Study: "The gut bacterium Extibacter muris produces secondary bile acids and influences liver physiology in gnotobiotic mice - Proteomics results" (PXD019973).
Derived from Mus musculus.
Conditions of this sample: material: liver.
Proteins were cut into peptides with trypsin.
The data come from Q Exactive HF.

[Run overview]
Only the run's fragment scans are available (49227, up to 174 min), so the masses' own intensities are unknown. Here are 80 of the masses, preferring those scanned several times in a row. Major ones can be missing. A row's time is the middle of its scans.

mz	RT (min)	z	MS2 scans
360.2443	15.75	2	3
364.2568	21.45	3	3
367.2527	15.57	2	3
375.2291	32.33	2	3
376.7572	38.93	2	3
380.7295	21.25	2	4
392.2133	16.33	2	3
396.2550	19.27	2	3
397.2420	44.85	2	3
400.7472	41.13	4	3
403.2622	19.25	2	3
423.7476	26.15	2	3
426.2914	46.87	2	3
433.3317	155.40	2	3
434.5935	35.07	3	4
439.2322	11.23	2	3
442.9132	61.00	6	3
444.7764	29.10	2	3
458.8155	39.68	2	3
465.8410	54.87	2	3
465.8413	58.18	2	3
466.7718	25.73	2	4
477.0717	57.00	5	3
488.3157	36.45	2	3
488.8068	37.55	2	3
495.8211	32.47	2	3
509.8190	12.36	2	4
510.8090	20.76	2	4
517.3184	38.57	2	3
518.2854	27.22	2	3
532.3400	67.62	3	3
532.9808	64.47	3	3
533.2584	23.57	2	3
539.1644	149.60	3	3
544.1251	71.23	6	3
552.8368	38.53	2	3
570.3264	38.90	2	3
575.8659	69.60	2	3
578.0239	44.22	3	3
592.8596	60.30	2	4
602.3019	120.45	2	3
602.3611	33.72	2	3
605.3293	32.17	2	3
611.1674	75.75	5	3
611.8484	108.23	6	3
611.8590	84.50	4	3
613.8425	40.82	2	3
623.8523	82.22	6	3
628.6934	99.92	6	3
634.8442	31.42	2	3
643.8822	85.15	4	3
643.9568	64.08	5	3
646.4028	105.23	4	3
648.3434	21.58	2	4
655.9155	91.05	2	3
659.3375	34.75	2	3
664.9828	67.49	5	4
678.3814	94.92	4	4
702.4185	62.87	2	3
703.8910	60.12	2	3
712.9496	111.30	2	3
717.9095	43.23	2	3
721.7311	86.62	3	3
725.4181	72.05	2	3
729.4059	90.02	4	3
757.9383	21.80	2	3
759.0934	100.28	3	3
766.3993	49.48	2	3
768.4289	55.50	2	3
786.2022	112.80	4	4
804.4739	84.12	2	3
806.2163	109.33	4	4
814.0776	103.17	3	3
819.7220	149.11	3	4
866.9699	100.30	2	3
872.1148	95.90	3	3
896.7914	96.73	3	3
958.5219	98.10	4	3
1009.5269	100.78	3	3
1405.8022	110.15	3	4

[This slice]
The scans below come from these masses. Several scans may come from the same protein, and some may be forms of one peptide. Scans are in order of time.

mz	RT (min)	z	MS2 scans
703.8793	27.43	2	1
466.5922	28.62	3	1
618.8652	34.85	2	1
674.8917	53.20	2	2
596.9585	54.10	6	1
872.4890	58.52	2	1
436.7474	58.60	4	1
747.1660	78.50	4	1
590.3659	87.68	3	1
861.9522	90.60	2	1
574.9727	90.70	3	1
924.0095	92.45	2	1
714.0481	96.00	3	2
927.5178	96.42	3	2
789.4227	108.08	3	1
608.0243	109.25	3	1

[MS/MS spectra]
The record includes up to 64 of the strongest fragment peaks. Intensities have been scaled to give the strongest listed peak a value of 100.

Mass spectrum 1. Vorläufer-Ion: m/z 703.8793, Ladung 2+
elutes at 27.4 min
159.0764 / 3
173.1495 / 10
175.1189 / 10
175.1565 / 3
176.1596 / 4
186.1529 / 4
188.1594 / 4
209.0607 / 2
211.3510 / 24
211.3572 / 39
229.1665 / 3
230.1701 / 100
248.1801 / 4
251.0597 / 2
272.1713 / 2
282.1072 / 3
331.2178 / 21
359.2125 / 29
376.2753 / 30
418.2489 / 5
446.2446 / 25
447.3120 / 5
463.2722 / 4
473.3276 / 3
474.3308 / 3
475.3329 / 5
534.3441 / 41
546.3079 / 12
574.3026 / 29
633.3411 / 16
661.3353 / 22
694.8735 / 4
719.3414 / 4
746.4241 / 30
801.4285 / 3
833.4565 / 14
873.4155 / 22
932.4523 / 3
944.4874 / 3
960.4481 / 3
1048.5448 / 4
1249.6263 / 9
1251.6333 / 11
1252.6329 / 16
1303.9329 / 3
Candidates, best first:
1) [+229.1629]-ESQSPDSAK[+229.1629] (prob. 0.99)
Source protein: a variant or close relative of Sorbin and SH3 domain-containing protein 2 (Sorbs2, Q3UTJ2)
Assignments:
internal-SA	159.08
cleaved tag	230.17
a_1	331.22
b_1	359.21
y_1	376.28
a_2	418.25
b_2	446.24
y_2	447.31
y_3	534.34
a_3	546.31
b_3	574.30
a_4	633.34
b_4	661.34
precursor-H2O 2+	694.87
y_5	746.42
y_6	833.46
b_6	873.42
a_7	932.45
y_7-NH3	944.49
b_7	960.45
y_8	1048.54

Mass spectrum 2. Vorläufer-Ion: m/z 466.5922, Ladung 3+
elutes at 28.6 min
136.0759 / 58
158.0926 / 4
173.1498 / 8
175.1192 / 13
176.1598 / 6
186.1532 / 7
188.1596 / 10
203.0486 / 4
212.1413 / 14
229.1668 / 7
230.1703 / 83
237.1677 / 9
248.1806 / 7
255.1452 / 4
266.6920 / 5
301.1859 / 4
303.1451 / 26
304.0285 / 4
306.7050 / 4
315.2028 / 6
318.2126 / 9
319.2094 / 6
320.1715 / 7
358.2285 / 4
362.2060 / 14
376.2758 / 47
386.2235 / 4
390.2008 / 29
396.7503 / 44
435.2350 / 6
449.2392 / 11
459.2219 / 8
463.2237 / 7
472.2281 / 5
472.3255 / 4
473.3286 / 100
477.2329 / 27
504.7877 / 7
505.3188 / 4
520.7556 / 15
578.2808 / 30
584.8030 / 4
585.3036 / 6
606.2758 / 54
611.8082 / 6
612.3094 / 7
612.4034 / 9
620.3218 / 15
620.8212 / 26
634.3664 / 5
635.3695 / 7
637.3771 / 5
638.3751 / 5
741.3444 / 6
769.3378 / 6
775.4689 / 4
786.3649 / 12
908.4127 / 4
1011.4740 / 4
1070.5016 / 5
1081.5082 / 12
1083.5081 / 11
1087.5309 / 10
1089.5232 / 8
Candidates, best first:
1) [+229.1629]-C[+57.0215]SEYRPK[+229.1629] (prob. 0.99)
Source protein: High mobility group protein B1 (Hmgb1, P63158)
Assignments:
immonium Y	136.08
cleaved tag	230.17
y_2 2+	237.17
y_3-NH3 2+	306.71
internal-YR	320.17
a_1	362.21
y_1	376.28
b_1	390.20
y_4 2+	396.75
a_2	449.24
b_2-H2O	459.22
b_5 2+	463.22
y_2	473.33
b_2	477.23
y_6 2+	504.79
a_3	578.28
b_3	606.28
y_3-NH3	612.40
a_4	741.34
b_4	769.34
y_4-NH3	775.47
b_5-NH3	908.41

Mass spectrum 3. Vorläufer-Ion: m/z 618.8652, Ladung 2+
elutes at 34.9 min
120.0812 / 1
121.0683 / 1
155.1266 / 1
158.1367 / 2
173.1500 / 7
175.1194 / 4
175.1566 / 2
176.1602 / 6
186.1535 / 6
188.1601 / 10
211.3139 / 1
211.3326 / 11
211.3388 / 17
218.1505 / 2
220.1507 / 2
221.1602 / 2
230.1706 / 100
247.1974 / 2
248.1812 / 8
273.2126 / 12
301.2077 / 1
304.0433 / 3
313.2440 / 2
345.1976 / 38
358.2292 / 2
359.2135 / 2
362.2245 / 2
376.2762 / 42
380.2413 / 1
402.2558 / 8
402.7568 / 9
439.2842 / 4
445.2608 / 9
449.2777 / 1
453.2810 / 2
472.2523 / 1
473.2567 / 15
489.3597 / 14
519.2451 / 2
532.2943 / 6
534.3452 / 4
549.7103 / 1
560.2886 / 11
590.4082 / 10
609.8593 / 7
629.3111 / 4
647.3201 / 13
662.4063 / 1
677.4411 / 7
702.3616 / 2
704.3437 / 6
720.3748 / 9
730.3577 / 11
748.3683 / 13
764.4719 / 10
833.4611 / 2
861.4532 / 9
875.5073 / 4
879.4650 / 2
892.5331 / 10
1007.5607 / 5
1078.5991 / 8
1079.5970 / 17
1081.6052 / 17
Candidates, best first:
1) [+229.1629]-DQSSTLK[+229.1629] (prob. 0.99)
Source protein: Sorbin and SH3 domain-containing protein 2 (Sorbs2, Q3UTJ2)
Assignments:
cleaved tag	230.17
b_1	345.20
y_1	376.28
a_2	445.26
b_2	473.26
y_2	489.36
a_3	532.29
b_3	560.29
y_3	590.41
precursor-H2O 2+	609.86
b_4-H2O	629.31
b_4	647.32
y_4	677.44
a_5	720.37
b_5-H2O	730.36
b_5	748.37
y_5	764.47
a_6	833.46
b_6	861.45
y_6-NH3	875.51
y_6	892.53

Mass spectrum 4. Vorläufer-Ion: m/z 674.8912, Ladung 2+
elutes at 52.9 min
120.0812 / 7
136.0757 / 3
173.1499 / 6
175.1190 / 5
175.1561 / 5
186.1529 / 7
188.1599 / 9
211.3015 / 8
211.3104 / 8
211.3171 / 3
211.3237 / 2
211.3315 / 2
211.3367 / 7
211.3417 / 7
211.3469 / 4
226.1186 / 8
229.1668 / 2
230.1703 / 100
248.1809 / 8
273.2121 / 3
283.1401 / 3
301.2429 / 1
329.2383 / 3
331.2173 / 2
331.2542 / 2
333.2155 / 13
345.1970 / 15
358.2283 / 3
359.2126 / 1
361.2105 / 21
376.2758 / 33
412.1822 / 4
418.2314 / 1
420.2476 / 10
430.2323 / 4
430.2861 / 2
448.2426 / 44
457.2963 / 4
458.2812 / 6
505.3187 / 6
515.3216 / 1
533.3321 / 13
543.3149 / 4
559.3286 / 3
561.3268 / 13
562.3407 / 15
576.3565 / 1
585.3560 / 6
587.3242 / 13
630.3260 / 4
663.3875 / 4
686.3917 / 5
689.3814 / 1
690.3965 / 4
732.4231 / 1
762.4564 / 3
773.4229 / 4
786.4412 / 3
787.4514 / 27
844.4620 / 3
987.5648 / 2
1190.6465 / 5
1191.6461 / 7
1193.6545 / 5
Candidates, best first:
1) [+229.1629]-DLEVSAEK[+229.1629] (prob. 0.99)
Source protein: BAG family molecular chaperone regulator 1 (Bag1, Q60739)
Assignments:
cleaved tag	230.17
b_1	345.20
y_1	376.28
a_2	430.29
b_2	458.28
y_2	505.32
a_3	559.33
y_3	576.36
b_3	587.32
y_4	663.39
b_4	686.39
y_5	762.46
b_5	773.42
b_6	844.46
y_7-NH3	987.56

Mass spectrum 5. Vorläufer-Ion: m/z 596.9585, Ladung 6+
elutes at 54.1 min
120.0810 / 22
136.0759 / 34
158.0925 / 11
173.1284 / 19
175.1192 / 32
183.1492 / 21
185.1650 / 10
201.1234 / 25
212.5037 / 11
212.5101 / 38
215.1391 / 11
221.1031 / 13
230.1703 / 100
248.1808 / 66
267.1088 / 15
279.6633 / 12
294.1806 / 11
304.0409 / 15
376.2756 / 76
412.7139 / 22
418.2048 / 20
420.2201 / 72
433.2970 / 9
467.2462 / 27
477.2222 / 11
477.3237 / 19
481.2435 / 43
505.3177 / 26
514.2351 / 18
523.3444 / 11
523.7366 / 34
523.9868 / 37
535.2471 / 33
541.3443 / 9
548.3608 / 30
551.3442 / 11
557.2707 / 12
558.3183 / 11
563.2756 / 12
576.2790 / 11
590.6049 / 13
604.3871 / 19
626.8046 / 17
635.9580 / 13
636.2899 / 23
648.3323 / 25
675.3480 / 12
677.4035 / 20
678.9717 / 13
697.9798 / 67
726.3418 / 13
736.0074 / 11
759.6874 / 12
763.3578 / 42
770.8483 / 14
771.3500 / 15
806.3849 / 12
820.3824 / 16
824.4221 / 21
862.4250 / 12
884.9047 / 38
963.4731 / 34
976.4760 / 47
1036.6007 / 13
Candidates, best first:
1) [+229.1629]-RGDEHHYQC[+57.0215]QVEHEGLAQPLTVDLDSSAR (prob. 0.99)
Source protein: IgG receptor FcRn large subunit p51 (Fcgrt, Q61559)
Assignments:
immonium Y	136.08
y_1-NH3	158.09
internal-TV-CO	173.13
y_1	175.12
internal-TV	201.12
internal-LT	215.14
cleaved tag	230.17
internal-EH	267.11
b_3 2+	279.66
b_5 2+	412.71
b_8 3+	418.20
y_4	420.22
b_6 2+	481.24
b_10 3+	514.24
y_5	535.25
b_3	558.32
b_8 2+	626.80
b_13 3+	635.96
b_13 3+ isotope	636.29
y_6	648.33
b_14 3+	678.97
b_15 3+	697.98
y_7	763.36
b_10 2+	770.85
b_10 2+ isotope	771.35
b_11 2+	820.38
b_5	824.42
y_8	862.43
b_12 2+	884.90
y_9	963.47

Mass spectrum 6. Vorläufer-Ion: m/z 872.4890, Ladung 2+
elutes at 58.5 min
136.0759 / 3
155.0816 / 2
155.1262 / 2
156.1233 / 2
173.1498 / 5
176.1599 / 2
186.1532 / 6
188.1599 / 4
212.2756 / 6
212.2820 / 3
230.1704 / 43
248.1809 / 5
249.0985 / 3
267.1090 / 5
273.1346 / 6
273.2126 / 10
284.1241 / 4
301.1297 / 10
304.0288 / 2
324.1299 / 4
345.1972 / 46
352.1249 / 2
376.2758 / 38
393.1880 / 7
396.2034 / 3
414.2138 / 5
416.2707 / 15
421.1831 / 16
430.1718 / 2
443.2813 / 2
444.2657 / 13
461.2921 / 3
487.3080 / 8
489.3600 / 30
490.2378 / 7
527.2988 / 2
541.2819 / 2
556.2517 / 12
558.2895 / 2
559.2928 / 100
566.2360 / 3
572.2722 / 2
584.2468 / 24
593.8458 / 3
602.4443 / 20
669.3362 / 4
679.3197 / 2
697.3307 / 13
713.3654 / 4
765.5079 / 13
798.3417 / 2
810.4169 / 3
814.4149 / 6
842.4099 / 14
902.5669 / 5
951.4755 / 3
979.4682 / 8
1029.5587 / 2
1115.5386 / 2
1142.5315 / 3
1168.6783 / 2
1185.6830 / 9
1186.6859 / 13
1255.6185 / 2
Candidates, best first:
1) [+229.1629]-DVDPGEHYIIK[+229.1629] (prob. 0.99)
Source protein: Arginase-1 (Arg1, Q61176)
Assignments:
immonium Y	136.08
internal-PG	155.08
cleaved tag	230.17
internal-EH-H2O	249.10
internal-EH	267.11
internal-HY-CO	273.13
internal-PGE	284.12
internal-HY	301.13
internal-GEH	324.13
b_1	345.20
y_1	376.28
internal-HYI	414.21
a_2	416.27
internal-PGEH	421.18
internal-EHY	430.17
b_2	444.27
y_2	489.36
b_7 2+	490.24
internal-HYII	527.30
b_3-H2O	541.28
b_3	559.29
internal-PGEHY	584.25
y_3	602.44
internal-PGEHYI	697.33
b_5	713.37
y_4	765.51
a_6	814.41
b_6	842.41
y_5	902.57
a_7	951.48
b_7	979.47
b_8	1142.53
y_8	1185.68
b_9	1255.62

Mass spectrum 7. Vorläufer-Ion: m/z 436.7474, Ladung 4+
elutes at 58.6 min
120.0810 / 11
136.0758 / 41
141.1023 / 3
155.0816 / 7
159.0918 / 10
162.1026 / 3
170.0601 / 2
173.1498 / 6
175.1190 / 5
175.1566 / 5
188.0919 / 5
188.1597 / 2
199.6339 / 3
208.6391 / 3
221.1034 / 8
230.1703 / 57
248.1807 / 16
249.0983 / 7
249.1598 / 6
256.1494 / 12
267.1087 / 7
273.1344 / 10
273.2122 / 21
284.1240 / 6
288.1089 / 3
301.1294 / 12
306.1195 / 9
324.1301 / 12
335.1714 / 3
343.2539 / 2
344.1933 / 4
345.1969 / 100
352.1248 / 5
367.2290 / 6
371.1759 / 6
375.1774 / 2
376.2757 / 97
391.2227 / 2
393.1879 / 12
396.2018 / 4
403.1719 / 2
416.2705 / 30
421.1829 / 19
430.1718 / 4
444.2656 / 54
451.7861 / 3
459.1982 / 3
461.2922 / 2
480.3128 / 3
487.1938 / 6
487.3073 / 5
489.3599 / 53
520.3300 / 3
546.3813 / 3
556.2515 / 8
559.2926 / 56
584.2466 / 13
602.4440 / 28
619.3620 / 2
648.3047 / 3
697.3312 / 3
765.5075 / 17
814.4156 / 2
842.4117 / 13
The same neutral mass as scan 6, in a different charge state and at about the same time. The peaks in common include scan 6's b_1, b_2, b_3, b_6, y_1, y_2, y_3 and y_4.
Candidates, best first:
1) [+229.1629]-DVDPGEHYIIK[+229.1629] (prob. 0.99)
Source protein: Arginase-1 (Arg1, Q61176)
Assignments:
immonium Y	136.08
internal-PG	155.08
cleaved tag	230.17
internal-EH-H2O	249.10
internal-EH	267.11
internal-HY-CO	273.13
internal-PGE	284.12
internal-HY	301.13
internal-GEH-H2O	306.12
internal-GEH	324.13
b_1	345.20
y_1	376.28
a_2	416.27
internal-PGEH	421.18
internal-EHY	430.17
b_2	444.27
y_5 2+	451.79
internal-GEHY	487.19
y_2	489.36
b_3	559.29
internal-PGEHY	584.25
y_3	602.44
internal-PGEHYI	697.33
y_4	765.51
a_6	814.42
b_6	842.41

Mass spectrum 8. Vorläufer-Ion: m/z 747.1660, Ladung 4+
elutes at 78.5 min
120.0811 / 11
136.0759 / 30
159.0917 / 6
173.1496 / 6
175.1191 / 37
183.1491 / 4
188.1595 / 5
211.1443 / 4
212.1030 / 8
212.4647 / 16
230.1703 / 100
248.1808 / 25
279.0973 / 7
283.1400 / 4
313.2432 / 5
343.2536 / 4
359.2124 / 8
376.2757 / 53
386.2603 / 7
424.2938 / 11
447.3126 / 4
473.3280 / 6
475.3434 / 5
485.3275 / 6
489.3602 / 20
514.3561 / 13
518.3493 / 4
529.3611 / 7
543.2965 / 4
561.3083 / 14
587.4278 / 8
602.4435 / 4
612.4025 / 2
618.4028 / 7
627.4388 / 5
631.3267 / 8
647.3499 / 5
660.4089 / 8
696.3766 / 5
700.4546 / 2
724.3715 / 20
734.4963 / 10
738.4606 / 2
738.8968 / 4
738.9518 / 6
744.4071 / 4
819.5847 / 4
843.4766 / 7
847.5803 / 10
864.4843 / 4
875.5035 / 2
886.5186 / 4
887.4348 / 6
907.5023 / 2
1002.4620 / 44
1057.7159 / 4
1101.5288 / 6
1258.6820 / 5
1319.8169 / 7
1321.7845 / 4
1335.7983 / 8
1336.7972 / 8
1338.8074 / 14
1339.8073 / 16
Candidates, best first:
1) [+229.1629]-ETTYYDVLGVK[+229.1629]PNATQEELK[+229.1629] (prob. 0.99)
Source protein: DnaJ homolog subfamily A member 1 (Dnaja1, P63037)
Assignments:
immonium Y	136.08
cleaved tag	230.17
internal-PNA	283.14
b_1	359.21
y_1	376.28
y_2	489.36
internal-GVK[+229.1629]	514.36
b_3-H2O	543.30
b_3	561.31
y_3	618.40
internal-LGVK[+229.1629]	627.44
a_4	696.38
b_4	724.37
b_11 2+	864.48
y_5	875.50
y_12 2+	886.52
b_5	887.43
b_6	1002.46
b_7	1101.53
y_9	1258.68
Likely co-fragmented peptide: [+229.1629]-K[+229.1629]FLPLFDR, 2+, precursor 747.47. Ions: y_1 175.12, y_5 647.35, b_2 734.50, b_3 847.58, y_7 907.50, b_5 1057.72, b_7 1319.82

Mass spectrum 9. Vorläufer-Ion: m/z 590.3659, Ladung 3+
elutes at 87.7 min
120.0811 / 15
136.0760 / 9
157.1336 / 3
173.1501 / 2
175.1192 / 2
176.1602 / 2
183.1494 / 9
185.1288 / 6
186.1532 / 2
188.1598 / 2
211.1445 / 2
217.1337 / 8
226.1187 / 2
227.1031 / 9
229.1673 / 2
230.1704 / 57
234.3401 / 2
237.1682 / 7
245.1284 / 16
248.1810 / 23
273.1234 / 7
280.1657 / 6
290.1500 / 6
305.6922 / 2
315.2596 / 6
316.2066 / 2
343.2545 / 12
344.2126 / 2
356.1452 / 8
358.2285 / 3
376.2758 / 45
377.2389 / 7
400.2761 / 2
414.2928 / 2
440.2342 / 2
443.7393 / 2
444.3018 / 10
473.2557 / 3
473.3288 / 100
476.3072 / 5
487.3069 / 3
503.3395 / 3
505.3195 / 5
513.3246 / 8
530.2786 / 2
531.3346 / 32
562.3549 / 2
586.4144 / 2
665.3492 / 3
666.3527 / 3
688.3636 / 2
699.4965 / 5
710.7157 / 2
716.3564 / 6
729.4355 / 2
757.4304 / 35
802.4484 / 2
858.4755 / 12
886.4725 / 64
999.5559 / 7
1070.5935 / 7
Candidates, best first:
1) [+229.1629]-LTSPEEIALLPK[+229.1629] (prob. 0.99)
Source protein: 5-formyltetrahydrofolate cyclo-ligase (Mthfsl, L7N466)
Assignments:
internal-IA-CO	157.13
internal-LP-CO	183.15
internal-IA	185.13
internal-LP	211.14
internal-PE	227.10
cleaved tag	230.17
y_2 2+	237.17
a_1	315.26
b_1	343.25
internal-PEE	356.15
y_1	376.28
b_2	444.30
y_2	473.33
a_3	503.34
b_3-H2O	513.32
b_3	531.33
y_8-H2O 2+	562.35
y_3	586.41
y_4	699.50
a_5	729.44
b_5	757.43
a_6	858.48
b_6	886.47
b_7	999.56
b_8	1070.59

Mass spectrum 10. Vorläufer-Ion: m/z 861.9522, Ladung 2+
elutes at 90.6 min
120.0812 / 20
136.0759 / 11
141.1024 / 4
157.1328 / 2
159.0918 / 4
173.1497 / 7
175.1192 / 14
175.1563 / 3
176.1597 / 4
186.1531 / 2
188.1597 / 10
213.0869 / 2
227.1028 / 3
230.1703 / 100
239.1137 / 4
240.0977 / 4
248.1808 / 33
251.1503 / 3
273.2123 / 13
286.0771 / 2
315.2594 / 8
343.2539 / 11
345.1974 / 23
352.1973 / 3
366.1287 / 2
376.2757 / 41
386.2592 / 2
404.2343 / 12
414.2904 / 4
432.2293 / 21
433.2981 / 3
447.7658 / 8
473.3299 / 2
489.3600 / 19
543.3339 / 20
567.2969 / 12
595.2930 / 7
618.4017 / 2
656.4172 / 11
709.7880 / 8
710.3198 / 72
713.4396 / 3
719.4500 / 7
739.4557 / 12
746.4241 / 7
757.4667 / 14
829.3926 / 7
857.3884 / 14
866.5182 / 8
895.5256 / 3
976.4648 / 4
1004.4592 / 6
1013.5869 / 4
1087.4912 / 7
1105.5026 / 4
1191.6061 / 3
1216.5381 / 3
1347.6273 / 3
Candidates, best first:
1) [+229.1629]-DSYDFFTEIK[+229.1629] (prob. 0.99)
Source protein: 2-aminomuconic semialdehyde dehydrogenase (Aldh8a1, Q8BH00)
Assignments:
immonium F	120.08
immonium Y	136.08
cleaved tag	230.17
b_1	345.20
internal-SYD	366.13
y_1	376.28
a_2	404.23
b_2	432.23
y_2	489.36
a_3	567.30
b_3	595.29
y_3	618.40
b_4	710.32
y_4	719.45
a_5	829.39
b_5	857.39
y_5	866.52
a_6	976.46
b_6	1004.46
y_6	1013.59
b_7-H2O	1087.49
b_7	1105.50
b_8-H2O	1216.54
b_9	1347.63

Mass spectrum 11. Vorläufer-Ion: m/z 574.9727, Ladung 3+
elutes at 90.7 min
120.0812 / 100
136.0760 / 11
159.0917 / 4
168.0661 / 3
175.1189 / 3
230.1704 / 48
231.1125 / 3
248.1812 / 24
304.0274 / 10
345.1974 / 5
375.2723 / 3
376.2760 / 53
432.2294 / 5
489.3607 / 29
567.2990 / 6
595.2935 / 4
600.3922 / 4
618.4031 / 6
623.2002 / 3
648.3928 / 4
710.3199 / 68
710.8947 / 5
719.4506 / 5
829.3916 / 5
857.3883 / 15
Same neutral mass as scan 10, in a different charge state and at about the same time. Recurring here: that scan's b_2, b_3, b_4, b_5, y_1, y_2, y_3 and y_4.
Candidates, best first:
1) [+229.1629]-DSYDFFTEIK[+229.1629] (prob. 0.99)
Source protein: 2-aminomuconic semialdehyde dehydrogenase (Aldh8a1, Q8BH00)
Assignments:
immonium F	120.08
immonium Y	136.08
cleaved tag	230.17
b_1	345.20
y_1	376.28
b_2	432.23
y_2	489.36
a_3	567.30
b_3	595.29
y_3-H2O	600.39
y_3	618.40
b_4	710.32
y_4	719.45
a_5	829.39
b_5	857.39

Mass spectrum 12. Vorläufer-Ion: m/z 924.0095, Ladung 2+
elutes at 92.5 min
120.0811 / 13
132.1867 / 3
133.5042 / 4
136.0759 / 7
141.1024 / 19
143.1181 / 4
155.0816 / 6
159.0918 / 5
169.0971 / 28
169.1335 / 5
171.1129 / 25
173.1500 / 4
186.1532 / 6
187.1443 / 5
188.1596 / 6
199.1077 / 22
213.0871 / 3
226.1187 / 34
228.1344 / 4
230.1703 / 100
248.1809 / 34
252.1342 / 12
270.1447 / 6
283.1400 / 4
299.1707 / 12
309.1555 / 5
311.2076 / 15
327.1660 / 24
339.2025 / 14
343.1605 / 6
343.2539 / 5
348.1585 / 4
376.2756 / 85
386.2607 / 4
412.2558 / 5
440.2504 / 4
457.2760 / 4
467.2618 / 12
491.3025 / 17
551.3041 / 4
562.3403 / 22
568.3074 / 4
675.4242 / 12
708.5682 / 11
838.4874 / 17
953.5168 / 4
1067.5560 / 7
Candidates, best first:
1) TPAGLQVLNDYLADK[+229.1629] (prob. 0.99)
Source protein: Elongation factor 1-beta (Eef1b, O70251)
Assignments:
immonium Y	136.08
internal-PA-CO	141.10
internal-PA	169.10
a_2	171.11
b_2	199.11
internal-PAG	226.12
internal-QV	228.13
cleaved tag	230.17
b_3-H2O	252.13
b_3	270.14
a_4	299.17
b_4-H2O	309.16
b_4	327.17
internal-PAGL	339.20
internal-LND	343.16
y_1	376.28
a_5	412.26
b_5	440.25
internal-PAGLQ	467.26
y_2	491.30
y_3	562.34
b_6	568.31
y_4	675.42
y_5	838.49
y_6	953.52
y_7	1067.56

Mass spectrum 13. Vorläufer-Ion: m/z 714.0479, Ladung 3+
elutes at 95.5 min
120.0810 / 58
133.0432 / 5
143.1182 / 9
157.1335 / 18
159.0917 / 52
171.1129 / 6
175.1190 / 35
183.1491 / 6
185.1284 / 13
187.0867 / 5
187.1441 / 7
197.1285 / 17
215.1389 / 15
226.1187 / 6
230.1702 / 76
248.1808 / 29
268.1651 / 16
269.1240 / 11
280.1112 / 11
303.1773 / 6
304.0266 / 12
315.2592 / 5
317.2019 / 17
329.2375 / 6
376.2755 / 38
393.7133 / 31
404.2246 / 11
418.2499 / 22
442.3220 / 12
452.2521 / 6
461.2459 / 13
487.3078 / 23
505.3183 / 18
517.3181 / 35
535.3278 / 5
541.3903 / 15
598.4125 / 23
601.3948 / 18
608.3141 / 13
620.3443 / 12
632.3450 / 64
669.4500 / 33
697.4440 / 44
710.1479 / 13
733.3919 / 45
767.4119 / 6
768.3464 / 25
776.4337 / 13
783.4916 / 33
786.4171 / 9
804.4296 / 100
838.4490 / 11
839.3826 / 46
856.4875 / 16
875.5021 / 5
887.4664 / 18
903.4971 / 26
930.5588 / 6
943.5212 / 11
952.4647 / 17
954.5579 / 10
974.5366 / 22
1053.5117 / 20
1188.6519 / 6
Candidates, best first:
1) [+229.1629]-STVN[+0.9840]TAVALTLAC[+57.0215]FGTQR (prob. 0.99)
Source protein: Arginase-1 (Arg1, Q61176)
Assignments:
immonium F	120.08
immonium C(cam)	133.04
internal-AV-CO	143.12
internal-AL-CO	157.13
internal-AV	171.11
y_1	175.12
internal-AL	185.13
internal-LT-CO	187.14
internal-LT-H2O	197.13
internal-LT	215.14
cleaved tag	230.17
y_2	303.18
b_1	317.20
y_3	404.22
b_2	418.25
y_4	461.25
b_3	517.32
y_5	608.31
b_4	632.35
b_5	733.39
y_6	768.35
a_6	776.43
b_6-H2O	786.42
b_6	804.43
y_7	839.38
a_7	875.50
b_7	903.50
y_8	952.46
b_8	974.54
y_9	1053.51

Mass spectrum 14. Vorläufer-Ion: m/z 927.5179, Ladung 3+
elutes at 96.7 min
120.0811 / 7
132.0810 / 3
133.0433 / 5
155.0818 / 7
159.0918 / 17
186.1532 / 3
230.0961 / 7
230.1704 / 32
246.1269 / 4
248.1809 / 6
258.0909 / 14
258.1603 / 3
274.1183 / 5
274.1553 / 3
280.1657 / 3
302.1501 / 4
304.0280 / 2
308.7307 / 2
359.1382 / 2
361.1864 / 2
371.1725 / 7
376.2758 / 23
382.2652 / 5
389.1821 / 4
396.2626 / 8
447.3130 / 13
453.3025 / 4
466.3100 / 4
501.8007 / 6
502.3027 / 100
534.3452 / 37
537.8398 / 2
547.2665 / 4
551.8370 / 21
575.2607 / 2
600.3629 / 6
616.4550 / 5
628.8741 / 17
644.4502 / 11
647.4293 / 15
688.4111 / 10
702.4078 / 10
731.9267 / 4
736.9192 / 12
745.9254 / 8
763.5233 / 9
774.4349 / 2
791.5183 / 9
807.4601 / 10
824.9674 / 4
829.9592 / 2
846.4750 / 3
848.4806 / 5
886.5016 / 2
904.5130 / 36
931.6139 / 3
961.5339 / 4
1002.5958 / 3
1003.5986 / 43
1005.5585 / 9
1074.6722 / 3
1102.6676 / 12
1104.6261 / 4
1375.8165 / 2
Candidates, best first:
1) [+229.1629]-GK[+229.1629]FPDVPGFSWVTPC[+57.0215]ISAK[+229.1629] (prob. 0.99)
Source protein: Arginase-1 (Arg1, Q61176)
Assignments:
immonium F	120.08
immonium C(cam)	133.04
internal-PG	155.08
immonium W	159.09
internal-PC[+57.0215]-CO	230.10
cleaved tag	230.17
internal-PC[+57.0215]	258.09
internal-SW	274.12
internal-PGF	302.15
internal-TPC[+57.0215]	359.14
internal-PC[+57.0215]I	371.17
y_1	376.28
internal-PGFS	389.18
b_3 2+	396.26
y_2	447.31
b_5 2+	502.30
y_3	534.35
b_6 2+	551.84
internal-PGFSW	575.26
b_7 2+	600.36
a_2	616.46
b_8 2+	628.87
b_2	644.45
y_4	647.43
b_9 2+	702.41
b_10-H2O 2+	736.92
b_10 2+	745.93
a_3	763.52
b_3	791.52
y_5	807.46
b_11-H2O 2+	829.96
y_6-H2O	886.50
y_6	904.51
b_5	1003.60
y_7	1005.56
a_6	1074.67
b_6	1102.67
y_8	1104.63

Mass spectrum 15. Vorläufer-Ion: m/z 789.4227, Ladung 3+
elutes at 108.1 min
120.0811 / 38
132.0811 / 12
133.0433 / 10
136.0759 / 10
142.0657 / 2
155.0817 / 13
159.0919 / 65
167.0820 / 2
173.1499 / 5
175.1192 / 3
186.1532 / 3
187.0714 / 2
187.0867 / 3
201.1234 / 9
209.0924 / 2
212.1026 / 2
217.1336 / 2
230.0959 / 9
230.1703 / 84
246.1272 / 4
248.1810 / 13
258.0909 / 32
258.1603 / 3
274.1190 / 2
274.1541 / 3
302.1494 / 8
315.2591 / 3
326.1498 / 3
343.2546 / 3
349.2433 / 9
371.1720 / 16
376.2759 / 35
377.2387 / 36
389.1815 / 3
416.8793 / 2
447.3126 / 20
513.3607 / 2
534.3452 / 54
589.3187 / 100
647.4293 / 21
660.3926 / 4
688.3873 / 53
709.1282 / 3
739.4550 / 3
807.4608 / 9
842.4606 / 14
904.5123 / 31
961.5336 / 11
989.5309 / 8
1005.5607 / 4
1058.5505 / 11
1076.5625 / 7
Relative to scan 14, the neutral mass is about 414.29 Da lighter. Shared peaks include that scan's y_1, y_2, y_3, y_4, y_5, y_6 and y_7. Shifted by that mass: scan 14's b_3 to 377.24 (b_1 here), b_5 to 589.32 (b_3 here), b_6 to 688.39 (b_4 here).
Candidates, best first:
1) [+229.1629]-FPDVPGFSWVTPC[+57.0215]ISAK[+229.1629] (prob. 0.99)
Source protein: Arginase-1 (Arg1, Q61176)
Assignments:
immonium F	120.08
immonium C(cam)	133.04
internal-PG	155.08
immonium W	159.09
internal-VT	201.12
internal-PC[+57.0215]-CO	230.10
cleaved tag	230.17
internal-PC[+57.0215]	258.09
internal-SW	274.12
internal-PGF	302.15
a_1	349.24
internal-PC[+57.0215]I	371.17
y_1	376.28
b_1	377.24
internal-PGFS	389.18
y_2	447.31
y_3	534.35
b_3	589.32
y_4	647.43
a_4	660.39
b_4	688.39
y_5	807.46
b_6	842.46
y_6	904.51
a_7	961.53
b_7	989.53
y_7	1005.56
b_8-H2O	1058.55
b_8	1076.56

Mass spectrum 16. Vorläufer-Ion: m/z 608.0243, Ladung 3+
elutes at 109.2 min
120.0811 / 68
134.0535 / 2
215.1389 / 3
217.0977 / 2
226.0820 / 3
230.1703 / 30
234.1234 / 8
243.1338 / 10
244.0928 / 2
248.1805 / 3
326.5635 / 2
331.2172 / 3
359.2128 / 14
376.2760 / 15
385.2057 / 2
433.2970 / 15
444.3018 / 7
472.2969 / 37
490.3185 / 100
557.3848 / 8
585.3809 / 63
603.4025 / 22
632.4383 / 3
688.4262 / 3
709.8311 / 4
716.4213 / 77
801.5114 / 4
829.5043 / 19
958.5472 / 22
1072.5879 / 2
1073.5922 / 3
Candidates, best first:
1) [+229.1629]-ELLMLENFIGGK[+229.1629] (prob. 0.99)
Source protein: 2-aminomuconic semialdehyde dehydrogenase (Aldh8a1, Q8BH00)
Assignments:
immonium F	120.08
internal-LE-CO	215.14
internal-EN-H2O	226.08
cleaved tag	230.17
internal-LE	243.13
internal-EN	244.09
a_1	331.22
b_1	359.21
y_1	376.28
y_2	433.30
a_2	444.30
b_2	472.30
y_3	490.32
a_3	557.38
b_3	585.38
y_4	603.40
a_4	688.43
b_4	716.42
a_5	801.51
b_5	829.50
b_6	958.55
b_7	1072.59
b_7 isotope	1073.59

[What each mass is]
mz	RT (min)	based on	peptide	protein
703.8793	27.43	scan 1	[+229.1629]-ESQSPDSAK[+229.1629]	a variant or close relative of Sorbs2
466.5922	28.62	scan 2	[+229.1629]-C[+57.0215]SEYRPK[+229.1629]	Hmgb1
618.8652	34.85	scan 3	[+229.1629]-DQSSTLK[+229.1629]	Sorbs2
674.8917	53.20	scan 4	[+229.1629]-DLEVSAEK[+229.1629]	Bag1
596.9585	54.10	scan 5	[+229.1629]-RGDEHHYQC[+57.0215]QVEHEGLAQPLTVDLDSSAR	Fcgrt
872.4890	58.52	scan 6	[+229.1629]-DVDPGEHYIIK[+229.1629]	Arg1
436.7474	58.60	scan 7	[+229.1629]-DVDPGEHYIIK[+229.1629]	Arg1
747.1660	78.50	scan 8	[+229.1629]-ETTYYDVLGVK[+229.1629]PNATQEELK[+229.1629]	Dnaja1
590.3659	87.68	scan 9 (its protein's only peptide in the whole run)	[+229.1629]-LTSPEEIALLPK[+229.1629]	Mthfsl (rests on one peptide)
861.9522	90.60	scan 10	[+229.1629]-DSYDFFTEIK[+229.1629]	Aldh8a1
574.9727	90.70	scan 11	[+229.1629]-DSYDFFTEIK[+229.1629]	Aldh8a1
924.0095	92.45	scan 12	TPAGLQVLNDYLADK[+229.1629]	Eef1b
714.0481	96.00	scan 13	[+229.1629]-STVN[+0.9840]TAVALTLAC[+57.0215]FGTQR	Arg1
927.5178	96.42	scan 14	[+229.1629]-GK[+229.1629]FPDVPGFSWVTPC[+57.0215]ISAK[+229.1629]	Arg1
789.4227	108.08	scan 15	[+229.1629]-FPDVPGFSWVTPC[+57.0215]ISAK[+229.1629]	Arg1
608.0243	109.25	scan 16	[+229.1629]-ELLMLENFIGGK[+229.1629]	Aldh8a1

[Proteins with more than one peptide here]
- Scans 1 and 3: 2 peptides of Sorbin and SH3 domain-containing protein 2 (Sorbs2, Q3UTJ2) or of its close relatives.
- Scans 6, 7, 13, 14 and 15: 4 peptides of Arginase-1 (Arg1, Q61176). These scans cover residues 154-172, 181-191 and 291-308 of its 323 residues.
- Scans 10, 11 and 16: 2 peptides of 2-aminomuconic semialdehyde dehydrogenase (Aldh8a1, Q8BH00). These scans cover residues 6-17 and 472-481 of its 487 residues.